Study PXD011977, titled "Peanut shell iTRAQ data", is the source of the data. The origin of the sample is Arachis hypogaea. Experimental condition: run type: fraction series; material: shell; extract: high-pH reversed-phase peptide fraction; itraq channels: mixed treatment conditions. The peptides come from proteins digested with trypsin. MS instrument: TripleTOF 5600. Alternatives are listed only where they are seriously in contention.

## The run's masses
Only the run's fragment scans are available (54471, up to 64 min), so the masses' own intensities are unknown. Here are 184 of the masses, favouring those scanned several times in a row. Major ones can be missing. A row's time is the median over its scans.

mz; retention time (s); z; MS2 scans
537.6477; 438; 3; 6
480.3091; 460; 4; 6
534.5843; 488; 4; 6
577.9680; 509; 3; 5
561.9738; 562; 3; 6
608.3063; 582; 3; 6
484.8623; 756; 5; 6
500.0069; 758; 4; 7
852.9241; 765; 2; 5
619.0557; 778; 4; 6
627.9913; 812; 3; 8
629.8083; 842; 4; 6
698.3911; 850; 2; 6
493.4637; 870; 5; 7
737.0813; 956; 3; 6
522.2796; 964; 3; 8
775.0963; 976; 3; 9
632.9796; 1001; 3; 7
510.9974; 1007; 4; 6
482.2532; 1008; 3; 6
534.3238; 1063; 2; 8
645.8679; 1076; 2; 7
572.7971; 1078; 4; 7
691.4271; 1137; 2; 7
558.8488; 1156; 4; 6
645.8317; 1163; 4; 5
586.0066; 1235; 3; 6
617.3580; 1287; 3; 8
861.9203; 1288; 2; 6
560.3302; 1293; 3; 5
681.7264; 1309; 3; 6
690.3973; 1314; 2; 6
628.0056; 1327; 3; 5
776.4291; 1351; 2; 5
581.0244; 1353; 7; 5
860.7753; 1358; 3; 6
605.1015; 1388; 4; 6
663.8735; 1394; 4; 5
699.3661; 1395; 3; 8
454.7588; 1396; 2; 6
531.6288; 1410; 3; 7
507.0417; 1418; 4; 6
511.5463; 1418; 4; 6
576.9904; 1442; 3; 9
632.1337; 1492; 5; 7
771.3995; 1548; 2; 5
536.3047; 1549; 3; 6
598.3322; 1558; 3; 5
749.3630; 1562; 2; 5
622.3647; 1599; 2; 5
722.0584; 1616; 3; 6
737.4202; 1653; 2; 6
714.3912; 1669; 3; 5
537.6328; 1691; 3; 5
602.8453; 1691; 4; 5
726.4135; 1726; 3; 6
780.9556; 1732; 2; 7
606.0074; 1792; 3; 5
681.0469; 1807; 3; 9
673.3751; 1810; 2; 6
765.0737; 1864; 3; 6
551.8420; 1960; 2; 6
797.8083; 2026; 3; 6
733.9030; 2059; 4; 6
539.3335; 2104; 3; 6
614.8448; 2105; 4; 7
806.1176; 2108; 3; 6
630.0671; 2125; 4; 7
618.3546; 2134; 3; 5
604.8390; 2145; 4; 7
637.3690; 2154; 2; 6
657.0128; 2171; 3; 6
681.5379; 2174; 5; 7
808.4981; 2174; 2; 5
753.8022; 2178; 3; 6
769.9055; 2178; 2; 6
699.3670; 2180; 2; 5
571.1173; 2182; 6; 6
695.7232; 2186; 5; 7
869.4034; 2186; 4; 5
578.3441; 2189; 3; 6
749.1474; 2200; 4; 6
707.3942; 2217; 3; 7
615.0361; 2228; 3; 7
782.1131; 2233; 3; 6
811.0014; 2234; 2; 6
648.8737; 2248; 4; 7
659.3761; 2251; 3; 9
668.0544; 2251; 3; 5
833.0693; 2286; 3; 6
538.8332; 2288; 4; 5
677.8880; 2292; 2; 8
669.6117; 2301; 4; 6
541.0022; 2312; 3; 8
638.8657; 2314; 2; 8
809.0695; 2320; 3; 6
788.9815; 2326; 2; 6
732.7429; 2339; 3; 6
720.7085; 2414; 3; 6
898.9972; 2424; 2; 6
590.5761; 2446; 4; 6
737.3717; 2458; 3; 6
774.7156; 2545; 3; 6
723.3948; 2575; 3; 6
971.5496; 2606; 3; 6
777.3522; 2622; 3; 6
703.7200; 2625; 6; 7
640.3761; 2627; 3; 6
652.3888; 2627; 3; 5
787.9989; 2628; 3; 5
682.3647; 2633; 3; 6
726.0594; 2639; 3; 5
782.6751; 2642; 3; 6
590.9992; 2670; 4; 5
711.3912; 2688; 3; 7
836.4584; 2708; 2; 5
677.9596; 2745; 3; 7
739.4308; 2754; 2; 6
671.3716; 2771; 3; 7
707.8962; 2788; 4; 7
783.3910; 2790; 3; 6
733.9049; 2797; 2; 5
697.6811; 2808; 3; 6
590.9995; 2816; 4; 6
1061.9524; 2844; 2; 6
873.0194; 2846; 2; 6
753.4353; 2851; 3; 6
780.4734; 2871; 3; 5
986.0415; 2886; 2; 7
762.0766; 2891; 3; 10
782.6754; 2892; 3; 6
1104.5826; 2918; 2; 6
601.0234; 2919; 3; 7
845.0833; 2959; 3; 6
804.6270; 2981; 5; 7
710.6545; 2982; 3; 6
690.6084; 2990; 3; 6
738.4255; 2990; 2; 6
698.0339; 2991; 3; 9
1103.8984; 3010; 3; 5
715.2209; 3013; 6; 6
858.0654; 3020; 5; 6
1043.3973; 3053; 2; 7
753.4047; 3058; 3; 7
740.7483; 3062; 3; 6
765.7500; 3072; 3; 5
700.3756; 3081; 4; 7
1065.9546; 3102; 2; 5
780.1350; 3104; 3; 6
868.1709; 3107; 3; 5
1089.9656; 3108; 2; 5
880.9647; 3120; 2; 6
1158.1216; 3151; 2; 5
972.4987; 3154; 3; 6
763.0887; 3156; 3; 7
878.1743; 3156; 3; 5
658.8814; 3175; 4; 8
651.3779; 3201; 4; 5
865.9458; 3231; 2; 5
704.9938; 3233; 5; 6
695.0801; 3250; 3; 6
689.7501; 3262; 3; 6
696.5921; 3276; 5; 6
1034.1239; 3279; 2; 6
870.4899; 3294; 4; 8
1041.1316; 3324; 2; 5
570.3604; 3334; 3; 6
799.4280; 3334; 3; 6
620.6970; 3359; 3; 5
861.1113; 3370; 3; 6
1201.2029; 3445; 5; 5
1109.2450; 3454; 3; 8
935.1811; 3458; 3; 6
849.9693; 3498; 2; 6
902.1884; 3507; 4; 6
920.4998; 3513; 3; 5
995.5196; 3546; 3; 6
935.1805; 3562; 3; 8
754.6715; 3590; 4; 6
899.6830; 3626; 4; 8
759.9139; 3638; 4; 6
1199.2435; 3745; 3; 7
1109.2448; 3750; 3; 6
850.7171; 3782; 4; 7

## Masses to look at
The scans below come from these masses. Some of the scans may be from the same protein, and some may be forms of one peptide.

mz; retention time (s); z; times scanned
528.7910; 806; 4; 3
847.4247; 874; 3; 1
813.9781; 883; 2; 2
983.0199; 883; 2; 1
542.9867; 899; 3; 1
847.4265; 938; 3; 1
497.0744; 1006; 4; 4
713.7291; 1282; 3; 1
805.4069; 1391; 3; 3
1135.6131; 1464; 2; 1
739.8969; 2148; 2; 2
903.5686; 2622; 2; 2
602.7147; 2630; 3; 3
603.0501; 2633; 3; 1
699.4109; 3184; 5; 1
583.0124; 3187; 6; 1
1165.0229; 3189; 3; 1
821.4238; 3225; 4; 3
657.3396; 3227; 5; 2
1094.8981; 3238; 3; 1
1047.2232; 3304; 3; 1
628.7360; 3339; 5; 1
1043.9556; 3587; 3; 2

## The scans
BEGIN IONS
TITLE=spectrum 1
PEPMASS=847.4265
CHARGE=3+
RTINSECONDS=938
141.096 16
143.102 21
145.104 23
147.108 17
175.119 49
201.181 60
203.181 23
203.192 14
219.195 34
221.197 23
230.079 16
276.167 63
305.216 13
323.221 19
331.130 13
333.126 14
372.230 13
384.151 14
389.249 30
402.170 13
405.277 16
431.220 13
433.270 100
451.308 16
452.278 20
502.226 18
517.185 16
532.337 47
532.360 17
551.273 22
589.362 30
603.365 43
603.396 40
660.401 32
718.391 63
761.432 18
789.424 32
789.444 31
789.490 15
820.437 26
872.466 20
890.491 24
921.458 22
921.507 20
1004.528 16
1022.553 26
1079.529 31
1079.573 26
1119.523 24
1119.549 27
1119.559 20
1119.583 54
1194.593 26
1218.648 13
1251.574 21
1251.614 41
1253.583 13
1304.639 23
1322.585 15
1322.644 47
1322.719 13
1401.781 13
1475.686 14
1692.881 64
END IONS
Interpreted peaks: 175.12 is y1 +R, 276.17 is y2 +T, 389.25 is y3 +L, 589.36 is y5 +TV, 660.40 is y6 +A, 820.44 is y7 +C[Carbamidomethyl], 1194.59 is y11, 1251.61 is y12 +G, 1322.64 is y13 +A, 433.27 is b1 +[iTRAQ8plex]-Q, 532.34 is b2 +V, 603.37 is b3 +A, 718.39 is b4 +N[Deamidated], 789.44 is b5 +A, 890.49 is b6 +T, 1004.53 is b7 +N, 1119.56 is b8 +D, 1218.65 is b9 +V, 372.23 is y3-NH3, 1304.64 is y13-H2O, 872.47 is b6-H2O, 405.28 is a1, 230.08 is internal ND
Candidate: [iTRAQ8plex]-QVAN[Deamidated]ATNDVAGDGTTC[Carbamidomethyl]ATVLTR
ID confidence: high, 99%
Other candidates: -

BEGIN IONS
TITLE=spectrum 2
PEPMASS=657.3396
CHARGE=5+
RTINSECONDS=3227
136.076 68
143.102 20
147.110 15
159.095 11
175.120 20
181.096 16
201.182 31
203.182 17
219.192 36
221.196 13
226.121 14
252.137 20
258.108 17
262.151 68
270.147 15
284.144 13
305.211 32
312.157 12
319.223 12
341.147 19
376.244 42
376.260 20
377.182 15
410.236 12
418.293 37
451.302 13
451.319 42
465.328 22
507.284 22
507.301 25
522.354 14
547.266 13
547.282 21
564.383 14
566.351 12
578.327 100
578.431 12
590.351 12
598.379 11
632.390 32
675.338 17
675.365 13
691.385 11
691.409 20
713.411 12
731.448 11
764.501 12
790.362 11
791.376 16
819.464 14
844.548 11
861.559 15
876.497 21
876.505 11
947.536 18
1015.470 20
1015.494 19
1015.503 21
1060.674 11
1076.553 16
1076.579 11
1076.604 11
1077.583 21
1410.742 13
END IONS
Interpreted peaks: 175.12 is y1 +R, 262.15 is y2 +S, 377.18 is y3 +D, 547.28 is y5 +GL, 675.34 is y6 +Q, 790.36 is y7 +D, 1015.47 is y9 +PQ, 376.24 is b1 +[iTRAQ8plex]-A, 507.28 is b2 +M, 578.33 is b3 +A, 691.41 is b4 +L, 819.46 is b5 +Q, 876.50 is b6 +G, 947.54 is b7 +A, 1076.58 is b8 +E, 258.11 is internal GAE, 341.15 is internal PQD, 136.08 is Y immonium, 305.21 is tag ion
Candidate: [iTRAQ8plex]-AMALQGAEILFYPTAIGSEPQDQGLDSR
ID confidence: high, 99%
Other candidates: -

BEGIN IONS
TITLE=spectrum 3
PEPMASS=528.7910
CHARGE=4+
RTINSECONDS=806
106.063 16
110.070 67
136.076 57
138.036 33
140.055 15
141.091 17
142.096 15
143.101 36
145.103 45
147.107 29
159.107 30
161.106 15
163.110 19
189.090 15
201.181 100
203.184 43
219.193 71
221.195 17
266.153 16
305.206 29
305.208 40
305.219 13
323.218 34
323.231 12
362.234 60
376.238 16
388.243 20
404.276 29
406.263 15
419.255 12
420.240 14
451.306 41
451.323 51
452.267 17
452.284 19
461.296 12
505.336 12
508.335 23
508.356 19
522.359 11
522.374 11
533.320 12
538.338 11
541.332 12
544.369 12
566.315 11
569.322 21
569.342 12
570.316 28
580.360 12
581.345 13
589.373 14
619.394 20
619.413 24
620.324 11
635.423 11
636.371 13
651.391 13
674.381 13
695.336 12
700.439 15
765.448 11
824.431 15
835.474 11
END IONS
Interpreted peaks: nothing assigned
Candidate: unassigned

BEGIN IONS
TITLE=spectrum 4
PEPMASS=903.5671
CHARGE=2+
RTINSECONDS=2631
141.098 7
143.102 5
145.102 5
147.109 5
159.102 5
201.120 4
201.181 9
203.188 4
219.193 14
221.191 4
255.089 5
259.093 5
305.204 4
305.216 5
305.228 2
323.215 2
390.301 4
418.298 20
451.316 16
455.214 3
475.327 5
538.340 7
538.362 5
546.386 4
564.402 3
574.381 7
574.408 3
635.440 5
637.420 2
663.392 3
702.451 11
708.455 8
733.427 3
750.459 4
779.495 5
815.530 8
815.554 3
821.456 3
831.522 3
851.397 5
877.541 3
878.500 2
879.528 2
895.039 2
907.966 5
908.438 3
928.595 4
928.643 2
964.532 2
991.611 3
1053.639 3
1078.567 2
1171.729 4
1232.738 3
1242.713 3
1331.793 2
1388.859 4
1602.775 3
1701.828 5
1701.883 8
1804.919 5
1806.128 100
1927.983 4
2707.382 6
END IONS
Interpreted peaks: 451.32 is y1 +K[iTRAQ8plex], 564.40 is y2 +L, 635.44 is y3 +A, 750.46 is y4 +N[Deamidated], 991.61 is y6 +IQ, 1232.74 is y8 +QI, 1388.86 is y10 +GV, 418.30 is b1 +[iTRAQ8plex]-I, 475.33 is b2 +G, 574.38 is b3 +V, 702.45 is b4 +Q, 815.53 is b5 +I, 928.60 is b6 +I, 1242.71 is b9 +QN[Deamidated]A, 733.43 is y4-NH3, 390.30 is a1, 546.39 is a3, 895.04 is p-NH3^2+, 1806.13 is p
Candidate: [iTRAQ8plex]-IGVQIIQN[Deamidated]ALK[iTRAQ8plex]
ID confidence: fairly high, 95%
Other candidates: -

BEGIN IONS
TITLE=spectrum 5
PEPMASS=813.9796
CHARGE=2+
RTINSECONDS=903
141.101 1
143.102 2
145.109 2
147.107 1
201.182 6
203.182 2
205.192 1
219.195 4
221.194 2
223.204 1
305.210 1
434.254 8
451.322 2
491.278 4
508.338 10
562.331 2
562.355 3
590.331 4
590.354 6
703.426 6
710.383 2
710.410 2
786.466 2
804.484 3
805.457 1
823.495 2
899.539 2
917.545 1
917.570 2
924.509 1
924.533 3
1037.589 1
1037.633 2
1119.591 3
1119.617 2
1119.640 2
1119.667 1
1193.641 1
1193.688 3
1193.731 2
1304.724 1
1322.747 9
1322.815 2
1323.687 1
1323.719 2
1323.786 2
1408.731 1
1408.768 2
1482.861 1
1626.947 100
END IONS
Interpreted peaks: 451.32 is y1 +K[iTRAQ8plex], 508.34 is y2 +G, 710.41 is y4 +SD, 823.50 is y5 +I, 924.53 is y6 +T, 1037.63 is y7 +I, 1193.69 is y9 +GV, 434.25 is b1 +[iTRAQ8plex]-E, 491.28 is b2 +G, 590.35 is b3 +V, 703.43 is b4 +I, 804.48 is b5 +T, 917.57 is b6 +I, 1119.62 is b8 +SD, 1119.67 is y8-NH3, 786.47 is b5-H2O, 899.54 is b6-H2O, 562.36 is a3, 805.46 is p-NH3^2+
Candidate: [iTRAQ8plex]-EGVITISDGK[iTRAQ8plex]
ID confidence: high, 99%
Other candidates: -

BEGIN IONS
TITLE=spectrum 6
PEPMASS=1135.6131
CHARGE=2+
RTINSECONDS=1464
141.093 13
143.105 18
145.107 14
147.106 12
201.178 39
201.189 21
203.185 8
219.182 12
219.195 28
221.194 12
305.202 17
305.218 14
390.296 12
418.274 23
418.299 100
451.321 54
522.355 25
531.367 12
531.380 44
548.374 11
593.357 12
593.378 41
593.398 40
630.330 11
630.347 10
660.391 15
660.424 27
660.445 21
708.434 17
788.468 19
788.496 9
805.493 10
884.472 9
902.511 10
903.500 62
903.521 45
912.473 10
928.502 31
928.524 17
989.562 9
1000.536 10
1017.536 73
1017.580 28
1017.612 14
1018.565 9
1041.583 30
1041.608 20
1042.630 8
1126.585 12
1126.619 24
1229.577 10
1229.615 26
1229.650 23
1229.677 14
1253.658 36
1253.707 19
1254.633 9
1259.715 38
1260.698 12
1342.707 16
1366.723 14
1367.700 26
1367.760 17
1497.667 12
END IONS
Interpreted peaks: 451.32 is y1 +K[iTRAQ8plex], 522.36 is y2 +A, 593.40 is y3 +A, 928.50 is y6 +GYD, 1041.58 is y7 +L, 1253.66 is y9 +PD, 1367.70 is y10 +N, 418.30 is b1 +[iTRAQ8plex]-L, 531.38 is b2 +L, 660.42 is b3 +E, 788.50 is b4 +Q, 903.50 is b5 +D, 1017.54 is b6 +N, 1229.62 is b8 +PD, 1342.71 is b9 +L, 1000.54 is b6-NH3, 390.30 is a1, 1126.62 is p-H2O^2+
Candidate: [iTRAQ8plex]-LLEQDNPDLGYDAAK[iTRAQ8plex]
ID confidence: high, 99%
Other candidates: -

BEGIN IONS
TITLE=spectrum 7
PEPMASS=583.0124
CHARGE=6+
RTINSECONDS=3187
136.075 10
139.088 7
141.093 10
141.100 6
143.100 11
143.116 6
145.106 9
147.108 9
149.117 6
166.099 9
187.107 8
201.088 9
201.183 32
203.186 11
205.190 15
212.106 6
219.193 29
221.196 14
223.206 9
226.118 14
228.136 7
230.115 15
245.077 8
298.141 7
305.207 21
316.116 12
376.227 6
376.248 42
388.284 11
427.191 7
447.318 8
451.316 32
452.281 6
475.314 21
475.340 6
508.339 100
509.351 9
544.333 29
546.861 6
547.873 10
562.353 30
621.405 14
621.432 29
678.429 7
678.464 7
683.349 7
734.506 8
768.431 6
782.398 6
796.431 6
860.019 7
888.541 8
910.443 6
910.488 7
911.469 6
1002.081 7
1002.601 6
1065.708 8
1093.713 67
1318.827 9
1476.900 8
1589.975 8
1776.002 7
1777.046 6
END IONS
Interpreted peaks: 451.32 is y1 +K[iTRAQ8plex], 508.34 is y2 +G, 621.43 is y3 +I, 734.51 is y4 +L, 376.25 is b1 +[iTRAQ8plex]-A, 475.31 is b2 +V, 562.35 is b3 +S, 1093.71 is b5 +VK[iTRAQ8plex], 1318.83 is b7 +PQ, 1476.90 is b9 +TG, 1589.98 is b10 +I, 860.02 is b11^2+ +E, 888.54 is b12^2+ +G, 1002.08 is b14^2+ +LN, 544.33 is b3-H2O, 447.32 is a2, 187.11 is internal VS, 201.09 is internal AE, 226.12 is internal PQ, 228.14 is internal LN, 230.12 is internal QT, 245.08 is internal ED
Candidate: [iTRAQ8plex]-AVSVK[iTRAQ8plex]PQTGIEGLNIAEDVTQLIGK[iTRAQ8plex]
ID confidence: high, 99%
Other candidates: -

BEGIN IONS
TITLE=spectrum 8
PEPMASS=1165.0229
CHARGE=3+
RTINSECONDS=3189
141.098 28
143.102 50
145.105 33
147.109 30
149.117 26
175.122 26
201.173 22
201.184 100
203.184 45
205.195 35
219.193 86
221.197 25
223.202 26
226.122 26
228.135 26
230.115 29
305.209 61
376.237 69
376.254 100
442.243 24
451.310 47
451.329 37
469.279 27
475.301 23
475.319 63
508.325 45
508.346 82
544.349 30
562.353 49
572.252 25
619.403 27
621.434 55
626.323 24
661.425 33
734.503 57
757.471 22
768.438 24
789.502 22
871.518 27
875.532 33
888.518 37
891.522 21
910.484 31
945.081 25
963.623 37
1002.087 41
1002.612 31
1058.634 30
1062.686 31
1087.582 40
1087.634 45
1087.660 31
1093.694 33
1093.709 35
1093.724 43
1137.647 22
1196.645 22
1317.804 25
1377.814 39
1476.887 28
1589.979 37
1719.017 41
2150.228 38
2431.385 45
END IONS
The same neutral mass as scan 7, at another charge and at about the same time. Shared peaks include that scan's b5, b9, b10, b14^2+, y1, y2, y3 and y4.
Interpreted peaks: 451.31 is y1 +K[iTRAQ8plex], 508.35 is y2 +G, 621.43 is y3 +I, 734.50 is y4 +L, 963.62 is y6 +TQ, 1062.69 is y7 +V, 1377.81 is y10 +AED, 376.25 is b1 +[iTRAQ8plex]-A, 475.32 is b2 +V, 562.35 is b3 +S, 661.43 is b4 +V, 1093.72 is b5 +K[iTRAQ8plex], 1476.89 is b9, 1589.98 is b10 +I, 1719.02 is b11 +E, 888.52 is b12^2+ +G, 945.08 is b13^2+ +L, 1002.09 is b14^2+ +N, 1058.63 is b15^2+ +I, 2431.39 is b18 +AED, 544.35 is b3-H2O
Candidate: [iTRAQ8plex]-AVSVK[iTRAQ8plex]PQTGIEGLNIAEDVTQLIGK[iTRAQ8plex]
ID confidence: high, 99%
Other candidates: -

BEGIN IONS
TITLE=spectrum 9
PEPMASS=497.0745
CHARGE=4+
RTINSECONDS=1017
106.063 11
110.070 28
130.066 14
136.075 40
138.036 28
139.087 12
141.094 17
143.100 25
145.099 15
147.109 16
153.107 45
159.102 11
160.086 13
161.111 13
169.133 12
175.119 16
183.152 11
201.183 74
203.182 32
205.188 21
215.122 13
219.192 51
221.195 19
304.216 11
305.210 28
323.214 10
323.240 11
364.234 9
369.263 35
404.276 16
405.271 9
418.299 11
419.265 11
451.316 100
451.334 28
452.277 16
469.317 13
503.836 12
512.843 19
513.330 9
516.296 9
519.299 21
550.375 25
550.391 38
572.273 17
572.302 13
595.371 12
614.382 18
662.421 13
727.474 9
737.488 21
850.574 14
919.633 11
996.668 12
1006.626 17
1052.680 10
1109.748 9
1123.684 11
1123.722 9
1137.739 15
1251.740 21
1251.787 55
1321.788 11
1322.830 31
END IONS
Interpreted peaks: 451.32 is y1 +K[iTRAQ8plex], 550.39 is y2 +V, 369.26 is b1^2+ +[iTRAQ8plex]-K[iTRAQ8plex], 469.32 is b3^2+ +IS, 512.84 is b4^2+ +S, 1137.74 is b5 +I, 1251.79 is b6 +N, 1322.83 is b7 +A, 919.63 is b3-H2O, 503.84 is b4-H2O^2+, 1109.75 is a5
Candidate: [iTRAQ8plex]-K[iTRAQ8plex]ISSINAIVK[iTRAQ8plex]
ID confidence: high, 99%
Other candidates: -

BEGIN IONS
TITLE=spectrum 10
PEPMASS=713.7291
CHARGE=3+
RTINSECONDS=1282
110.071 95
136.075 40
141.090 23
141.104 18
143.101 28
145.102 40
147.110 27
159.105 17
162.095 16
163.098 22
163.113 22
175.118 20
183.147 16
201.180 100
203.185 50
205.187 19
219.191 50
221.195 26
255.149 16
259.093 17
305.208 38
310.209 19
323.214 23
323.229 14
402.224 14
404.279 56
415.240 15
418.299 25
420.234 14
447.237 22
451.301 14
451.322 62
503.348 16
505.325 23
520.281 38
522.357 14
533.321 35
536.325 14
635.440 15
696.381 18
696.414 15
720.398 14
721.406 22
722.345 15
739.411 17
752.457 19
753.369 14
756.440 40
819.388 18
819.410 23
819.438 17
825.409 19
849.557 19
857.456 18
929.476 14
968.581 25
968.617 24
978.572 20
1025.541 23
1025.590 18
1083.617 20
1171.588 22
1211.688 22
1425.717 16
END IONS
Interpreted peaks: 175.12 is y1 +R, 447.24 is y4 +ASN, 756.44 is y7 +PLV, 968.58 is y9 +LV, 1083.62 is y10 +N[Deamidated], 1211.69 is y12 +GA, 404.28 is b1 +[iTRAQ8plex]-V, 720.40 is b4 +MQG, 857.46 is b5 +H, 1171.59 is b9, 739.41 is y7-NH3, 420.23 is b5-H2O^2+, 310.21 is internal LVP, 110.07 is H immonium
Candidate: [iTRAQ8plex]-VMQGHAGAN[Deamidated]LVPLVASNR
ID confidence: high, 99%
Other candidates: -

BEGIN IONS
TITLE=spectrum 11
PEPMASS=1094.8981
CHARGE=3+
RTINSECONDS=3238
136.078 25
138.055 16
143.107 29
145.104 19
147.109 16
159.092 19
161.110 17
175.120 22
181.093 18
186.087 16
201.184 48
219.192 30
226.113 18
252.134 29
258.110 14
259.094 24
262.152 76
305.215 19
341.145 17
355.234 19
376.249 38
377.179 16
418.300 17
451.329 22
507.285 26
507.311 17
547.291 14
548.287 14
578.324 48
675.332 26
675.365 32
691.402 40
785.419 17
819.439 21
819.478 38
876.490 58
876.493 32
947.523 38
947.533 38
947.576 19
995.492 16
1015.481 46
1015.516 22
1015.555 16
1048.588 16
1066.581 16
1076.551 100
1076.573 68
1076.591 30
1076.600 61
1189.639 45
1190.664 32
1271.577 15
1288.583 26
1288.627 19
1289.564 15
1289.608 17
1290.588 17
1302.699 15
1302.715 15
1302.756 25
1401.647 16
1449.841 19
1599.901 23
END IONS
The same neutral mass as scan 2, at another charge and at about the same time. The peaks in common include that scan's b7, b8, y1, y2, y3, y5, y6 and y9.
Interpreted peaks: 175.12 is y1 +R, 262.15 is y2 +S, 377.18 is y3 +D, 547.29 is y5 +GL, 675.33 is y6 +Q, 1015.48 is y9 +PQD, 1288.58 is y12 +GSE, 1401.65 is y13 +I, 376.25 is b1 +[iTRAQ8plex]-A, 507.29 is b2 +M, 578.32 is b3 +A, 691.40 is b4 +L, 819.48 is b5 +Q, 876.49 is b6 +G, 947.53 is b7 +A, 1076.57 is b8 +E, 1189.64 is b9 +I, 1302.76 is b10 +L, 258.11 is internal GAE, 341.15 is internal PQD, 136.08 is Y immonium, 305.22 is tag ion
Candidate: [iTRAQ8plex]-AMALQGAEILFYPTAIGSEPQDQGLDSR
ID confidence: high, 99%
Other candidates: -

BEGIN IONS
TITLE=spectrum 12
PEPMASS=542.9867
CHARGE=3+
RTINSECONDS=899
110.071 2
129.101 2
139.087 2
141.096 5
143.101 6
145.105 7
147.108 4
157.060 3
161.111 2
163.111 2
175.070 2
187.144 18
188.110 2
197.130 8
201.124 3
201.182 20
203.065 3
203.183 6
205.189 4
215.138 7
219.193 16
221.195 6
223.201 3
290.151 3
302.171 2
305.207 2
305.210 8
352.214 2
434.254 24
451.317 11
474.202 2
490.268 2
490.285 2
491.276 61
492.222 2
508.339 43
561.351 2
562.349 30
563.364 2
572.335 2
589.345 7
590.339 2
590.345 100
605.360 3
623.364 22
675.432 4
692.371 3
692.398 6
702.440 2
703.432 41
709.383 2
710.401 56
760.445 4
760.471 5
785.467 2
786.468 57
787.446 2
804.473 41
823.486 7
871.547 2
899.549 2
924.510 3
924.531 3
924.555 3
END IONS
Same neutral mass as scan 5, in a different charge state and at about the same time. Recurring here: that scan's b3, b4, b5, y1, y2, y4, y5 and y6.
Interpreted peaks: 451.32 is y1 +K[iTRAQ8plex], 508.34 is y2 +G, 623.36 is y3 +D, 710.40 is y4 +S, 823.49 is y5 +I, 924.53 is y6 +T, 434.25 is b1 +[iTRAQ8plex]-E, 491.28 is b2 +G, 590.35 is b3 +V, 703.43 is b4 +I, 804.47 is b5 +T, 605.36 is y3-H2O, 572.34 is b3-H2O, 786.47 is b5-H2O, 899.55 is b6-H2O, 562.35 is a3, 675.43 is a4, 175.07 is internal SD-CO, 187.14 is internal IT-CO, 197.13 is internal IT-H2O, 201.12 is internal IS, 203.07 is internal SD, 215.14 is internal IT, 302.17 is internal TIS, 305.21 is tag ion
Candidate: [iTRAQ8plex]-EGVITISDGK[iTRAQ8plex]
ID confidence: high, 99%
Other candidates: -

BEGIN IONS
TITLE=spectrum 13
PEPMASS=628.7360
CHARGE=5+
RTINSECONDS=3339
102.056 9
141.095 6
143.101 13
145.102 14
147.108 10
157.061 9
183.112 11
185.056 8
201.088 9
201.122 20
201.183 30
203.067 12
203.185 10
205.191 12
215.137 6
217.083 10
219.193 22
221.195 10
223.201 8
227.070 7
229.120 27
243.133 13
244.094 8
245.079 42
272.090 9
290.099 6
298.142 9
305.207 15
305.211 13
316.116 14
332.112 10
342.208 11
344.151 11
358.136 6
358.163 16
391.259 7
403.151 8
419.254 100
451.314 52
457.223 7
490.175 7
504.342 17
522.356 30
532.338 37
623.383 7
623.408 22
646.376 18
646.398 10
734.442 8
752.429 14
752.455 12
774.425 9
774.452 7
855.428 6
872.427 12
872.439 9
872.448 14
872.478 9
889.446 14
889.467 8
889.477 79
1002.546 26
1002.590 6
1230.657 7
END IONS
Interpreted peaks: 451.31 is y1 +K[iTRAQ8plex], 522.36 is y2 +A, 623.41 is y3 +T, 752.46 is y4 +E, 419.25 is b1 +[iTRAQ8plex]-N, 532.34 is b2 +L, 646.38 is b3 +N, 774.45 is b4 +Q, 889.47 is b5 +D, 1002.55 is b6 +I, 1230.66 is b8 +LD, 734.44 is y4-H2O, 872.44 is b5-NH3, 391.26 is a1, 504.34 is a2, 290.10 is internal SSD, 316.12 is internal DEA, 358.14 is internal NQD, 358.16 is internal LDE, 102.06 is E immonium, 305.21 is tag ion
Candidate: [iTRAQ8plex]-NLNQDILDEVIEVSSDEAVETAK[iTRAQ8plex]
ID confidence: high, 99%
Other candidates: -

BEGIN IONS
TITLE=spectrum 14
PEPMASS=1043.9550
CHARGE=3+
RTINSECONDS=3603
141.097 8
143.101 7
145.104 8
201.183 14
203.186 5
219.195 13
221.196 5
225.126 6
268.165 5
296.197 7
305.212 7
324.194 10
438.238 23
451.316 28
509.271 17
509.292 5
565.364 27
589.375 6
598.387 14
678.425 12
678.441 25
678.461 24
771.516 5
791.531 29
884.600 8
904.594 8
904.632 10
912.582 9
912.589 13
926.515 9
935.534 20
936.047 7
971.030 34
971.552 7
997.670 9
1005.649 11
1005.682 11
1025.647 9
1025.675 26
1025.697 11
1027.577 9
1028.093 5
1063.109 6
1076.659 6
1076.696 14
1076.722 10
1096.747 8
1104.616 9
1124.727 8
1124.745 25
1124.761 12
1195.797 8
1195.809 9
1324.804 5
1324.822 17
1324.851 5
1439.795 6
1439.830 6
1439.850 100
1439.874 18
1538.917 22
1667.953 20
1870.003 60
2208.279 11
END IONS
Interpreted peaks: 451.32 is y1 +K[iTRAQ8plex], 565.36 is y2 +N, 678.44 is y3 +L, 791.53 is y4 +I, 1005.65 is y6 +TL, 1076.70 is y7 +A, 589.38 is b2 +[iTRAQ8plex]-QR, 912.59 is b5 +PLL, 1025.68 is b6 +I, 1124.75 is b7 +V, 1195.80 is b8 +A, 598.39 is b8^2+, 1324.82 is b9 +E, 1439.85 is b10 +D, 1538.92 is b11 +V, 1667.95 is b12 +E, 1870.00 is b14 +SD, 971.03 is b15^2+ +A, 1027.58 is b16^2+ +L, 1063.11 is b17^2+ +A, 926.52 is b14-H2O^2+, 1104.62 is b18-H2O^2+, 884.60 is a5, 1096.75 is a7, 305.21 is tag ion
Candidate: [iTRAQ8plex]-QRPLLIVAEDVESDALATLILNK[iTRAQ8plex]
ID confidence: high, 99%
Other candidates: -

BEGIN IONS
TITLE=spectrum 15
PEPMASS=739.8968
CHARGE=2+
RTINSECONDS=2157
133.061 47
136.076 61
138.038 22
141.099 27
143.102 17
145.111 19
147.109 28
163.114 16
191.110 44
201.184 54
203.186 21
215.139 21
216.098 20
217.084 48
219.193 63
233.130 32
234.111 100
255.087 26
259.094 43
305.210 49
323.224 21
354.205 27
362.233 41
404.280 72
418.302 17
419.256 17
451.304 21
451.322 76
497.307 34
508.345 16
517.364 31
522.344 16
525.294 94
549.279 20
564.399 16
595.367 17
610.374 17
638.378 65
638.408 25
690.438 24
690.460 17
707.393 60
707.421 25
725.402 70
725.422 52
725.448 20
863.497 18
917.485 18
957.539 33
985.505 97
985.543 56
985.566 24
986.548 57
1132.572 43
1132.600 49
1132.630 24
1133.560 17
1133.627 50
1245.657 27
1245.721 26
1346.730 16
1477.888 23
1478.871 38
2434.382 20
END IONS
Interpreted peaks: 133.06 is y1 +N, 234.11 is y2 +T, 362.23 is b1 +[iTRAQ8plex]-G, 525.29 is b2 +Y, 638.38 is b3 +I, 725.42 is b4 +S, 985.54 is b6 +PY, 1132.60 is b7 +F, 1245.66 is b8 +I, 1346.73 is b9 +T, 216.10 is y2-H2O, 217.08 is y2-NH3, 707.39 is b4-H2O, 497.31 is a2, 957.54 is a6, 136.08 is Y immonium, 305.21 is tag ion, 986.55 is b6 13C
Candidate: [iTRAQ8plex]-GYISPYFITN
ID confidence: high, 99%
Other candidates: -

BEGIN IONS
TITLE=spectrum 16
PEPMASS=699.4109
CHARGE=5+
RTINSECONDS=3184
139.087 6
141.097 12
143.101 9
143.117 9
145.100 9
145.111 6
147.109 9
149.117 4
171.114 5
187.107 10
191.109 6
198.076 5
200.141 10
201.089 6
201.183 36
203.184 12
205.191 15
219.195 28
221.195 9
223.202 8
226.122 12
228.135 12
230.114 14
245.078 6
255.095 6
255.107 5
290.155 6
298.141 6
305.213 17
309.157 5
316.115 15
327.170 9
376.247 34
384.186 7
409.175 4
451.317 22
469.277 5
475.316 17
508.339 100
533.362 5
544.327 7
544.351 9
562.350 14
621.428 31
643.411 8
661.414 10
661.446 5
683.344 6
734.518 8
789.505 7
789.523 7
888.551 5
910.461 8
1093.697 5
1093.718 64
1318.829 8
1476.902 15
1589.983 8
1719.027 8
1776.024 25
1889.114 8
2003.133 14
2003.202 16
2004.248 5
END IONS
Same neutral mass as scan 7, at another charge and at about the same time. The peaks in common include scan 7's b5, b7, b9, b10, y1, y2, y3 and y4.
Interpreted peaks: 451.32 is y1 +K[iTRAQ8plex], 508.34 is y2 +G, 621.43 is y3 +I, 734.52 is y4 +L, 376.25 is b1 +[iTRAQ8plex]-A, 475.32 is b2 +V, 562.35 is b3 +S, 661.41 is b4 +V, 1093.72 is b5 +K[iTRAQ8plex], 1318.83 is b7 +PQ, 1476.90 is b9 +TG, 1589.98 is b10 +I, 1719.03 is b11 +E, 1776.02 is b12 +G, 1889.11 is b13 +L, 2003.20 is b14 +N, 643.41 is b4-H2O, 143.12 is internal GI-CO, 171.11 is internal GI, 187.11 is internal VS, 200.14 is internal LN-CO, 201.09 is internal AE, 228.14 is internal LN, 230.11 is internal QT, 245.08 is internal ED, 316.12 is internal AED, 384.19 is internal PQTG, 305.21 is tag ion
Candidate: [iTRAQ8plex]-AVSVK[iTRAQ8plex]PQTGIEGLNIAEDVTQLIGK[iTRAQ8plex]
ID confidence: high, 99%
Other candidates: -

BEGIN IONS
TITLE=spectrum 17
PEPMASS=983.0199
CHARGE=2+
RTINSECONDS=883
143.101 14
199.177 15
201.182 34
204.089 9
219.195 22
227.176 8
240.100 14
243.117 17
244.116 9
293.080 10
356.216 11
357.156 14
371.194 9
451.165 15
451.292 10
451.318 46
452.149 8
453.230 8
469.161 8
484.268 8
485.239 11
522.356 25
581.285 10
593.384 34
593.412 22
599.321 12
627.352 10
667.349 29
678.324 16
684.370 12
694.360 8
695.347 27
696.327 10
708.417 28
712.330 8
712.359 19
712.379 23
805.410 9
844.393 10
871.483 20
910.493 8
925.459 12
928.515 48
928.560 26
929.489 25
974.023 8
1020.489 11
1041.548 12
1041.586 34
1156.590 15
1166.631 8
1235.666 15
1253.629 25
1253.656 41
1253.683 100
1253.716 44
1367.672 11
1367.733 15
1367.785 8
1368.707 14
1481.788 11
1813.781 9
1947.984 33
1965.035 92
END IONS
Interpreted peaks: 451.32 is y1 +K[iTRAQ8plex], 522.36 is y2 +A, 593.38 is y3 +A, 708.42 is y4 +D, 871.48 is y5 +Y, 928.52 is y6 +G, 1041.59 is y7 +L, 1253.66 is y9 +PD, 1367.73 is y10 +N, 684.37 is y10^2+, 805.41 is y12^2+ +QN, 227.18 is b2 +LL, 356.22 is b3 +E, 484.27 is b4 +Q, 712.36 is b6 +NN, 910.49 is y6-H2O, 1235.67 is y9-H2O, 581.29 is b5-NH3, 694.36 is b6-H2O, 695.35 is b6-NH3, 1020.49 is b9-NH3, 199.18 is a2, 974.02 is p-H2O^2+, 1965.04 is p, 371.19 is internal LEQ, 485.24 is internal LEQN
Candidate: LLEQNNPDLGYDAAK[iTRAQ8plex]
ID confidence: high, 99%
Other candidates: -

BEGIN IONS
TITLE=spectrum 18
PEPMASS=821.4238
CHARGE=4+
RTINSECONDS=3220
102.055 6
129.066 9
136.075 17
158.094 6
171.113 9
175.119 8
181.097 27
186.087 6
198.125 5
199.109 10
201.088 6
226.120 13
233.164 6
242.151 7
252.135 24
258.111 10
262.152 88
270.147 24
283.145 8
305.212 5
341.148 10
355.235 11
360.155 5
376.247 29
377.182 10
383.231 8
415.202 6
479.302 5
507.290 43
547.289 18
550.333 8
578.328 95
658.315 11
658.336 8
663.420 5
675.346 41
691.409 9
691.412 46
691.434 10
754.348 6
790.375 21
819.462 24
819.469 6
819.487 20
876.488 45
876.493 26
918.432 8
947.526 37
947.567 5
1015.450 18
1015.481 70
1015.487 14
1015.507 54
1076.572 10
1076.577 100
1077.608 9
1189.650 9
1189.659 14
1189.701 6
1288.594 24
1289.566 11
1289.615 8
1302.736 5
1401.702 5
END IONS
Same neutral mass as scan 2, in a different charge state and at about the same time. Shared peaks include scan 2's b8, y1, y2, y3, y5, y6, y7 and y9.
Interpreted peaks: 175.12 is y1 +R, 262.15 is y2 +S, 377.18 is y3 +D, 547.29 is y5 +GL, 675.35 is y6 +Q, 790.38 is y7 +D, 918.43 is y8 +Q, 1015.48 is y9 +P, 1288.59 is y12 +GSE, 376.25 is b1 +[iTRAQ8plex]-A, 507.29 is b2 +M, 578.33 is b3 +A, 691.41 is b4 +L, 819.47 is b5 +Q, 876.49 is b6 +G, 947.53 is b7 +A, 1076.57 is b8 +E, 1189.66 is b9 +I, 1302.74 is b10 +L, 158.09 is y1-NH3, 360.16 is y3-NH3, 658.32 is y6-NH3, 479.30 is a2, 550.33 is a3, 663.42 is a4, 129.07 is internal GA, 171.11 is internal IG, 181.10 is internal PT-H2O, 186.09 is internal QG, 198.13 is internal PQ-CO, 199.11 is internal PT, 201.09 is internal AE, 226.12 is internal PQ, 242.15 is internal LQ, 252.14 is internal PTA-H2O, 258.11 is internal GAE, 270.15 is internal PTA, 341.15 is internal PQD, 383.23 is internal PTAI, 102.06 is E immonium, 136.08 is Y immonium, 305.21 is tag ion
Candidate: [iTRAQ8plex]-AMALQGAEILFYPTAIGSEPQDQGLDSR
ID confidence: high, 99%
Other candidates: -

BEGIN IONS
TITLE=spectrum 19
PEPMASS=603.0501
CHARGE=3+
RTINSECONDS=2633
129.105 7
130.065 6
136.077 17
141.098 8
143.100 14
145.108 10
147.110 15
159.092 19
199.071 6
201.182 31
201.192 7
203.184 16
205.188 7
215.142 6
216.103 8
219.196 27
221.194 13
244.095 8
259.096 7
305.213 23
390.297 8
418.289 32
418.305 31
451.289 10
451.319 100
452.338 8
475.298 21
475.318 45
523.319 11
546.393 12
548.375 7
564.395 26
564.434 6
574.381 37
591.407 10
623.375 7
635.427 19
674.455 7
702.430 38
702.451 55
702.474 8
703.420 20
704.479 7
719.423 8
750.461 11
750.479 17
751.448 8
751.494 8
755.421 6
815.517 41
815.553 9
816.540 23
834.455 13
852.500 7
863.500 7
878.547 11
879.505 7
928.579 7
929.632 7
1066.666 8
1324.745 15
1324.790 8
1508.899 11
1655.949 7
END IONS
Interpreted peaks: 451.32 is y1 +K[iTRAQ8plex], 564.40 is y2 +L, 635.43 is y3 +A, 750.46 is y4 +N[Deamidated], 418.29 is b1 +[iTRAQ8plex]-I, 475.32 is b2 +G, 574.38 is b3 +V, 702.45 is b4 +Q, 815.52 is b5 +I, 390.30 is a1, 546.39 is a3
Candidate: [iTRAQ8plex]-IGVQIIQN[Deamidated]ALK[iTRAQ8plex] via the M+1 peak
ID confidence: medium, 80%
Other candidates: [iTRAQ8plex]-IGVQIIQ[Deamidated]N[Deamidated]ALK[iTRAQ8plex] - very low, 10%
The 1 Da shift has two readings: isotope or deamidation.

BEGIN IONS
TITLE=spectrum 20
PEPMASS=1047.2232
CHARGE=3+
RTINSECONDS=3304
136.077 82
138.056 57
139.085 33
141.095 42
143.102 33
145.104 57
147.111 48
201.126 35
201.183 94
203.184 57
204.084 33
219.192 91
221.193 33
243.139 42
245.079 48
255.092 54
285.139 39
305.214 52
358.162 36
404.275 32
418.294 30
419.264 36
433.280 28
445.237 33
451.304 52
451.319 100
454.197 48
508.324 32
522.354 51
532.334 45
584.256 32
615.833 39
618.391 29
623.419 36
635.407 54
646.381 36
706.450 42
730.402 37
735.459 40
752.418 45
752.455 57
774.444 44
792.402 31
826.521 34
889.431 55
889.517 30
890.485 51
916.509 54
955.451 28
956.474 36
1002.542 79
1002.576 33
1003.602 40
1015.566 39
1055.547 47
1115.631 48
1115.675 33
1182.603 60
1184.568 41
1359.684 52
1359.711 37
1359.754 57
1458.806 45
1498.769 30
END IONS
Same neutral mass as scan 13, in a different charge state. The peaks in common include scan 13's b2, b3, b4, b6, y1, y2 and y4.
Interpreted peaks: 451.32 is y1 +K[iTRAQ8plex], 522.35 is y2 +A, 752.46 is y4 +ET, 532.33 is b2 +[iTRAQ8plex]-NL, 646.38 is b3 +N, 774.44 is b4 +Q, 1002.54 is b6 +DI, 1115.63 is b7 +L, 1359.71 is b9 +DE, 618.39 is a3, 305.21 is tag ion
Candidate: [iTRAQ8plex]-NLNQDILDEVIEVSSDEAVETAK[iTRAQ8plex]
ID confidence: fairly high, 90%
Other candidates: -

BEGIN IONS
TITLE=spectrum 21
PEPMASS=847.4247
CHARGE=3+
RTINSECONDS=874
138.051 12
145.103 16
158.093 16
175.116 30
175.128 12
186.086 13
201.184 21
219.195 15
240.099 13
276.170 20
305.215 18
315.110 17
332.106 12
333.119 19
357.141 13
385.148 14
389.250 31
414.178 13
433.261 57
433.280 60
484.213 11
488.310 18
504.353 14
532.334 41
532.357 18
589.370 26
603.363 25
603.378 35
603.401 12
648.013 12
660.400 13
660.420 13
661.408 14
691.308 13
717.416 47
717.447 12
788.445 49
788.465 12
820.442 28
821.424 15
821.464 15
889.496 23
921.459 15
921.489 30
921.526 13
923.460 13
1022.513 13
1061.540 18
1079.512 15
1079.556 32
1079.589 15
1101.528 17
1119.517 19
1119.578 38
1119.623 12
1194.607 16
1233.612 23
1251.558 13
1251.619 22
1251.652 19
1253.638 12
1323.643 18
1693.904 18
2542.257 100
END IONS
Same precursor as scan 1. A modification may sit on another residue here, which would move the fragments between the two sites. The peaks in common include that scan's b8, y1, y2, y3, y5, y6, y7 and y12.
Interpreted peaks: 175.12 is y1 +R, 276.17 is y2 +T, 389.25 is y3 +L, 488.31 is y4 +V, 589.37 is y5 +T, 660.40 is y6 +A, 820.44 is y7 +C[Carbamidomethyl], 921.49 is y8 +T, 1022.51 is y9 +T, 1079.56 is y10 +G, 1251.62 is y12 +GD, 532.33 is b2 +[iTRAQ8plex]-QV, 603.38 is b3 +A, 717.42 is b4 +N, 788.47 is b5 +A, 889.50 is b6 +T, 1119.58 is b8 +N[Deamidated]D, 158.09 is y1-NH3, 1061.54 is y10-H2O, 1233.61 is y12-H2O, 1101.53 is b8-H2O, 504.35 is a2, 305.22 is tag ion
Candidate: [iTRAQ8plex]-QVANATN[Deamidated]DVAGDGTTC[Carbamidomethyl]ATVLTR
ID confidence: fairly high, 95%
Other candidates: -

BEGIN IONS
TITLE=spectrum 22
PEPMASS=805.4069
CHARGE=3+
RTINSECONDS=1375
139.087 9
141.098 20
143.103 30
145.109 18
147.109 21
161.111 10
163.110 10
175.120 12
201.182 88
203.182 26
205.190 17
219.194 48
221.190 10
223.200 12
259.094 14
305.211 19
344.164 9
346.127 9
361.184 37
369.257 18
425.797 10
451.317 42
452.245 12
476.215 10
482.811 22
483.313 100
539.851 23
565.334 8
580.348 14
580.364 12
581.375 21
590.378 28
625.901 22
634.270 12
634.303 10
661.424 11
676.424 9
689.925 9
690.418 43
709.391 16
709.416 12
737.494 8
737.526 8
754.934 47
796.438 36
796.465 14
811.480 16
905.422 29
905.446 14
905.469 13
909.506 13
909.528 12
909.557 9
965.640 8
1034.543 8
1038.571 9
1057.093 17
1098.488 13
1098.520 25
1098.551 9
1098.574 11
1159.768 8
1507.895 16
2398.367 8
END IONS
Interpreted peaks: 175.12 is y1 +R, 361.18 is y3 +GE, 476.22 is y4 +N[Deamidated], 634.27 is y6 +SA, 905.42 is y9 +GTI, 452.25 is b1 +[iTRAQ8plex]-M[Oxidation], 565.33 is b2 +I, 1098.52 is b7, 305.21 is tag ion
Candidate: [iTRAQ8plex]-M[Oxidation]ISTSEEIAQVGTISAN[Deamidated]GER
ID confidence: medium, 80%
Other candidates: anything else - very low, 20%

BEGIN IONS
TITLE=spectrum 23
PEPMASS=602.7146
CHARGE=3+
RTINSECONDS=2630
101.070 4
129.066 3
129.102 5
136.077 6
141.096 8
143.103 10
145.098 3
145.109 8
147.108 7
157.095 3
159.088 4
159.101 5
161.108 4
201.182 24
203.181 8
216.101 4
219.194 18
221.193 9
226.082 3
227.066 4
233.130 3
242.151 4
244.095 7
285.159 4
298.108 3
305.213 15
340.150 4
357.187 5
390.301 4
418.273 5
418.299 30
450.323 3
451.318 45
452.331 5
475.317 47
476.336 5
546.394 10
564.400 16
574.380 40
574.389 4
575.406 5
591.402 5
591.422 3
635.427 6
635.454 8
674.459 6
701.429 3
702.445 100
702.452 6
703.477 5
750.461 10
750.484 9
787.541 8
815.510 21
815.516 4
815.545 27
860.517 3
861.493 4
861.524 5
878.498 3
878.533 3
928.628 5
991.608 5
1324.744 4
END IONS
The same neutral mass as scan 4, at another charge and at about the same time. Shared peaks include scan 4's b3, b4, b5, y1, y2, y3, y4 and y6.
Interpreted peaks: 451.32 is y1 +K[iTRAQ8plex], 564.40 is y2 +L, 635.43 is y3 +A, 750.46 is y4 +N[Deamidated], 878.53 is y5 +Q, 991.61 is y6 +I, 418.30 is b1 +[iTRAQ8plex]-I, 475.32 is b2 +G, 574.39 is b3 +V, 702.45 is b4 +Q, 815.52 is b5 +I, 928.63 is b6 +I, 861.49 is y5-NH3, 390.30 is a1, 546.39 is a3, 242.15 is internal QI, 101.07 is Q immonium, 305.21 is tag ion
Candidate: [iTRAQ8plex]-IGVQIIQN[Deamidated]ALK[iTRAQ8plex]
ID confidence: high, 98%
Other candidates: -

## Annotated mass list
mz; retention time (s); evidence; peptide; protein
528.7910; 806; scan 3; unknown; -
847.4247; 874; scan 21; [iTRAQ8plex]-QVANATN[Deamidated]DVAGDGTTC[Carbamidomethyl]ATVLTR; Chaperonin CPN60-2 (A0A444XRR8)
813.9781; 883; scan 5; [iTRAQ8plex]-EGVITISDGK[iTRAQ8plex]; Chaperonin CPN60-2 (A0A444XRR8)
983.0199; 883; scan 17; LLEQNNPDLGYDAAK[iTRAQ8plex]; a variant or close relative of Chaperonin CPN60-2 (A0A444XRR8)
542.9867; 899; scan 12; [iTRAQ8plex]-EGVITISDGK[iTRAQ8plex]; Chaperonin CPN60-2 (A0A444XRR8)
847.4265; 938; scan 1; [iTRAQ8plex]-QVAN[Deamidated]ATNDVAGDGTTC[Carbamidomethyl]ATVLTR; Chaperonin CPN60-2 (A0A444XRR8)
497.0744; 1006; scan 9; [iTRAQ8plex]-K[iTRAQ8plex]ISSINAIVK[iTRAQ8plex]; Chaperonin CPN60-2 (A0A444XRR8)
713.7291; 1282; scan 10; [iTRAQ8plex]-VMQGHAGAN[Deamidated]LVPLVASNR; N-carbamoylputrescine amidase (A0A445EBD9)
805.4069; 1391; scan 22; [iTRAQ8plex]-M[Oxidation]ISTSEEIAQVGTISAN[Deamidated]GER (uncertain); Chaperonin CPN60-2 (A0A444XRR8), if the peptide is right
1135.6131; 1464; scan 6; [iTRAQ8plex]-LLEQDNPDLGYDAAK[iTRAQ8plex]; Chaperonin CPN60-2 (A0A444XRR8)
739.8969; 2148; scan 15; [iTRAQ8plex]-GYISPYFITN; Chaperonin CPN60-2 (A0A444XRR8)
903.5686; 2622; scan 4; [iTRAQ8plex]-IGVQIIQN[Deamidated]ALK[iTRAQ8plex]; Chaperonin CPN60-2 (A0A444XRR8)
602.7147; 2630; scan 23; [iTRAQ8plex]-IGVQIIQN[Deamidated]ALK[iTRAQ8plex]; Chaperonin CPN60-2 (A0A444XRR8)
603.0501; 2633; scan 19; [iTRAQ8plex]-IGVQIIQN[Deamidated]ALK[iTRAQ8plex] via the M+1 peak (uncertain); Chaperonin CPN60-2 (A0A444XRR8)
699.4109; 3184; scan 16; [iTRAQ8plex]-AVSVK[iTRAQ8plex]PQTGIEGLNIAEDVTQLIGK[iTRAQ8plex]; Cysteine synthase (A0A444ZW85)
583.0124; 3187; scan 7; [iTRAQ8plex]-AVSVK[iTRAQ8plex]PQTGIEGLNIAEDVTQLIGK[iTRAQ8plex]; Cysteine synthase (A0A444ZW85)
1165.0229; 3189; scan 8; [iTRAQ8plex]-AVSVK[iTRAQ8plex]PQTGIEGLNIAEDVTQLIGK[iTRAQ8plex]; Cysteine synthase (A0A444ZW85)
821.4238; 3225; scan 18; [iTRAQ8plex]-AMALQGAEILFYPTAIGSEPQDQGLDSR; N-carbamoylputrescine amidase (A0A445EBD9)
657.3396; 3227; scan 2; [iTRAQ8plex]-AMALQGAEILFYPTAIGSEPQDQGLDSR; N-carbamoylputrescine amidase (A0A445EBD9)
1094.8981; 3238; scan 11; [iTRAQ8plex]-AMALQGAEILFYPTAIGSEPQDQGLDSR; N-carbamoylputrescine amidase (A0A445EBD9)
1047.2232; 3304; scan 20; [iTRAQ8plex]-NLNQDILDEVIEVSSDEAVETAK[iTRAQ8plex]; Cysteine synthase (A0A444ZW85)
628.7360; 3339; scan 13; [iTRAQ8plex]-NLNQDILDEVIEVSSDEAVETAK[iTRAQ8plex]; Cysteine synthase (A0A444ZW85)
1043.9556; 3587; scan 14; [iTRAQ8plex]-QRPLLIVAEDVESDALATLILNK[iTRAQ8plex]; Chaperonin CPN60-2 (A0A444XRR8)

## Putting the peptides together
- Scans 1, 4, 5, 6, 9, 12, 14, 15, 17, 19, 21 and 23: 8 peptides of Chaperonin CPN60-2 (Ahy_B09g098393, A0A444XRR8) or of its close relatives. Scan 22 may belong here too.
- Scans 2, 10, 11 and 18: 2 peptides of N-carbamoylputrescine amidase (Ahy_A02g006950, A0A445EBD9). These scans cover residues 345-372 and 378-395 of its 477 residues.
- Scans 7, 8, 13, 16 and 20: 2 peptides of Cysteine synthase (Ahy_B03g063103, A0A444ZW85). These scans cover residues 61-85 and 304-326 of its 392 residues.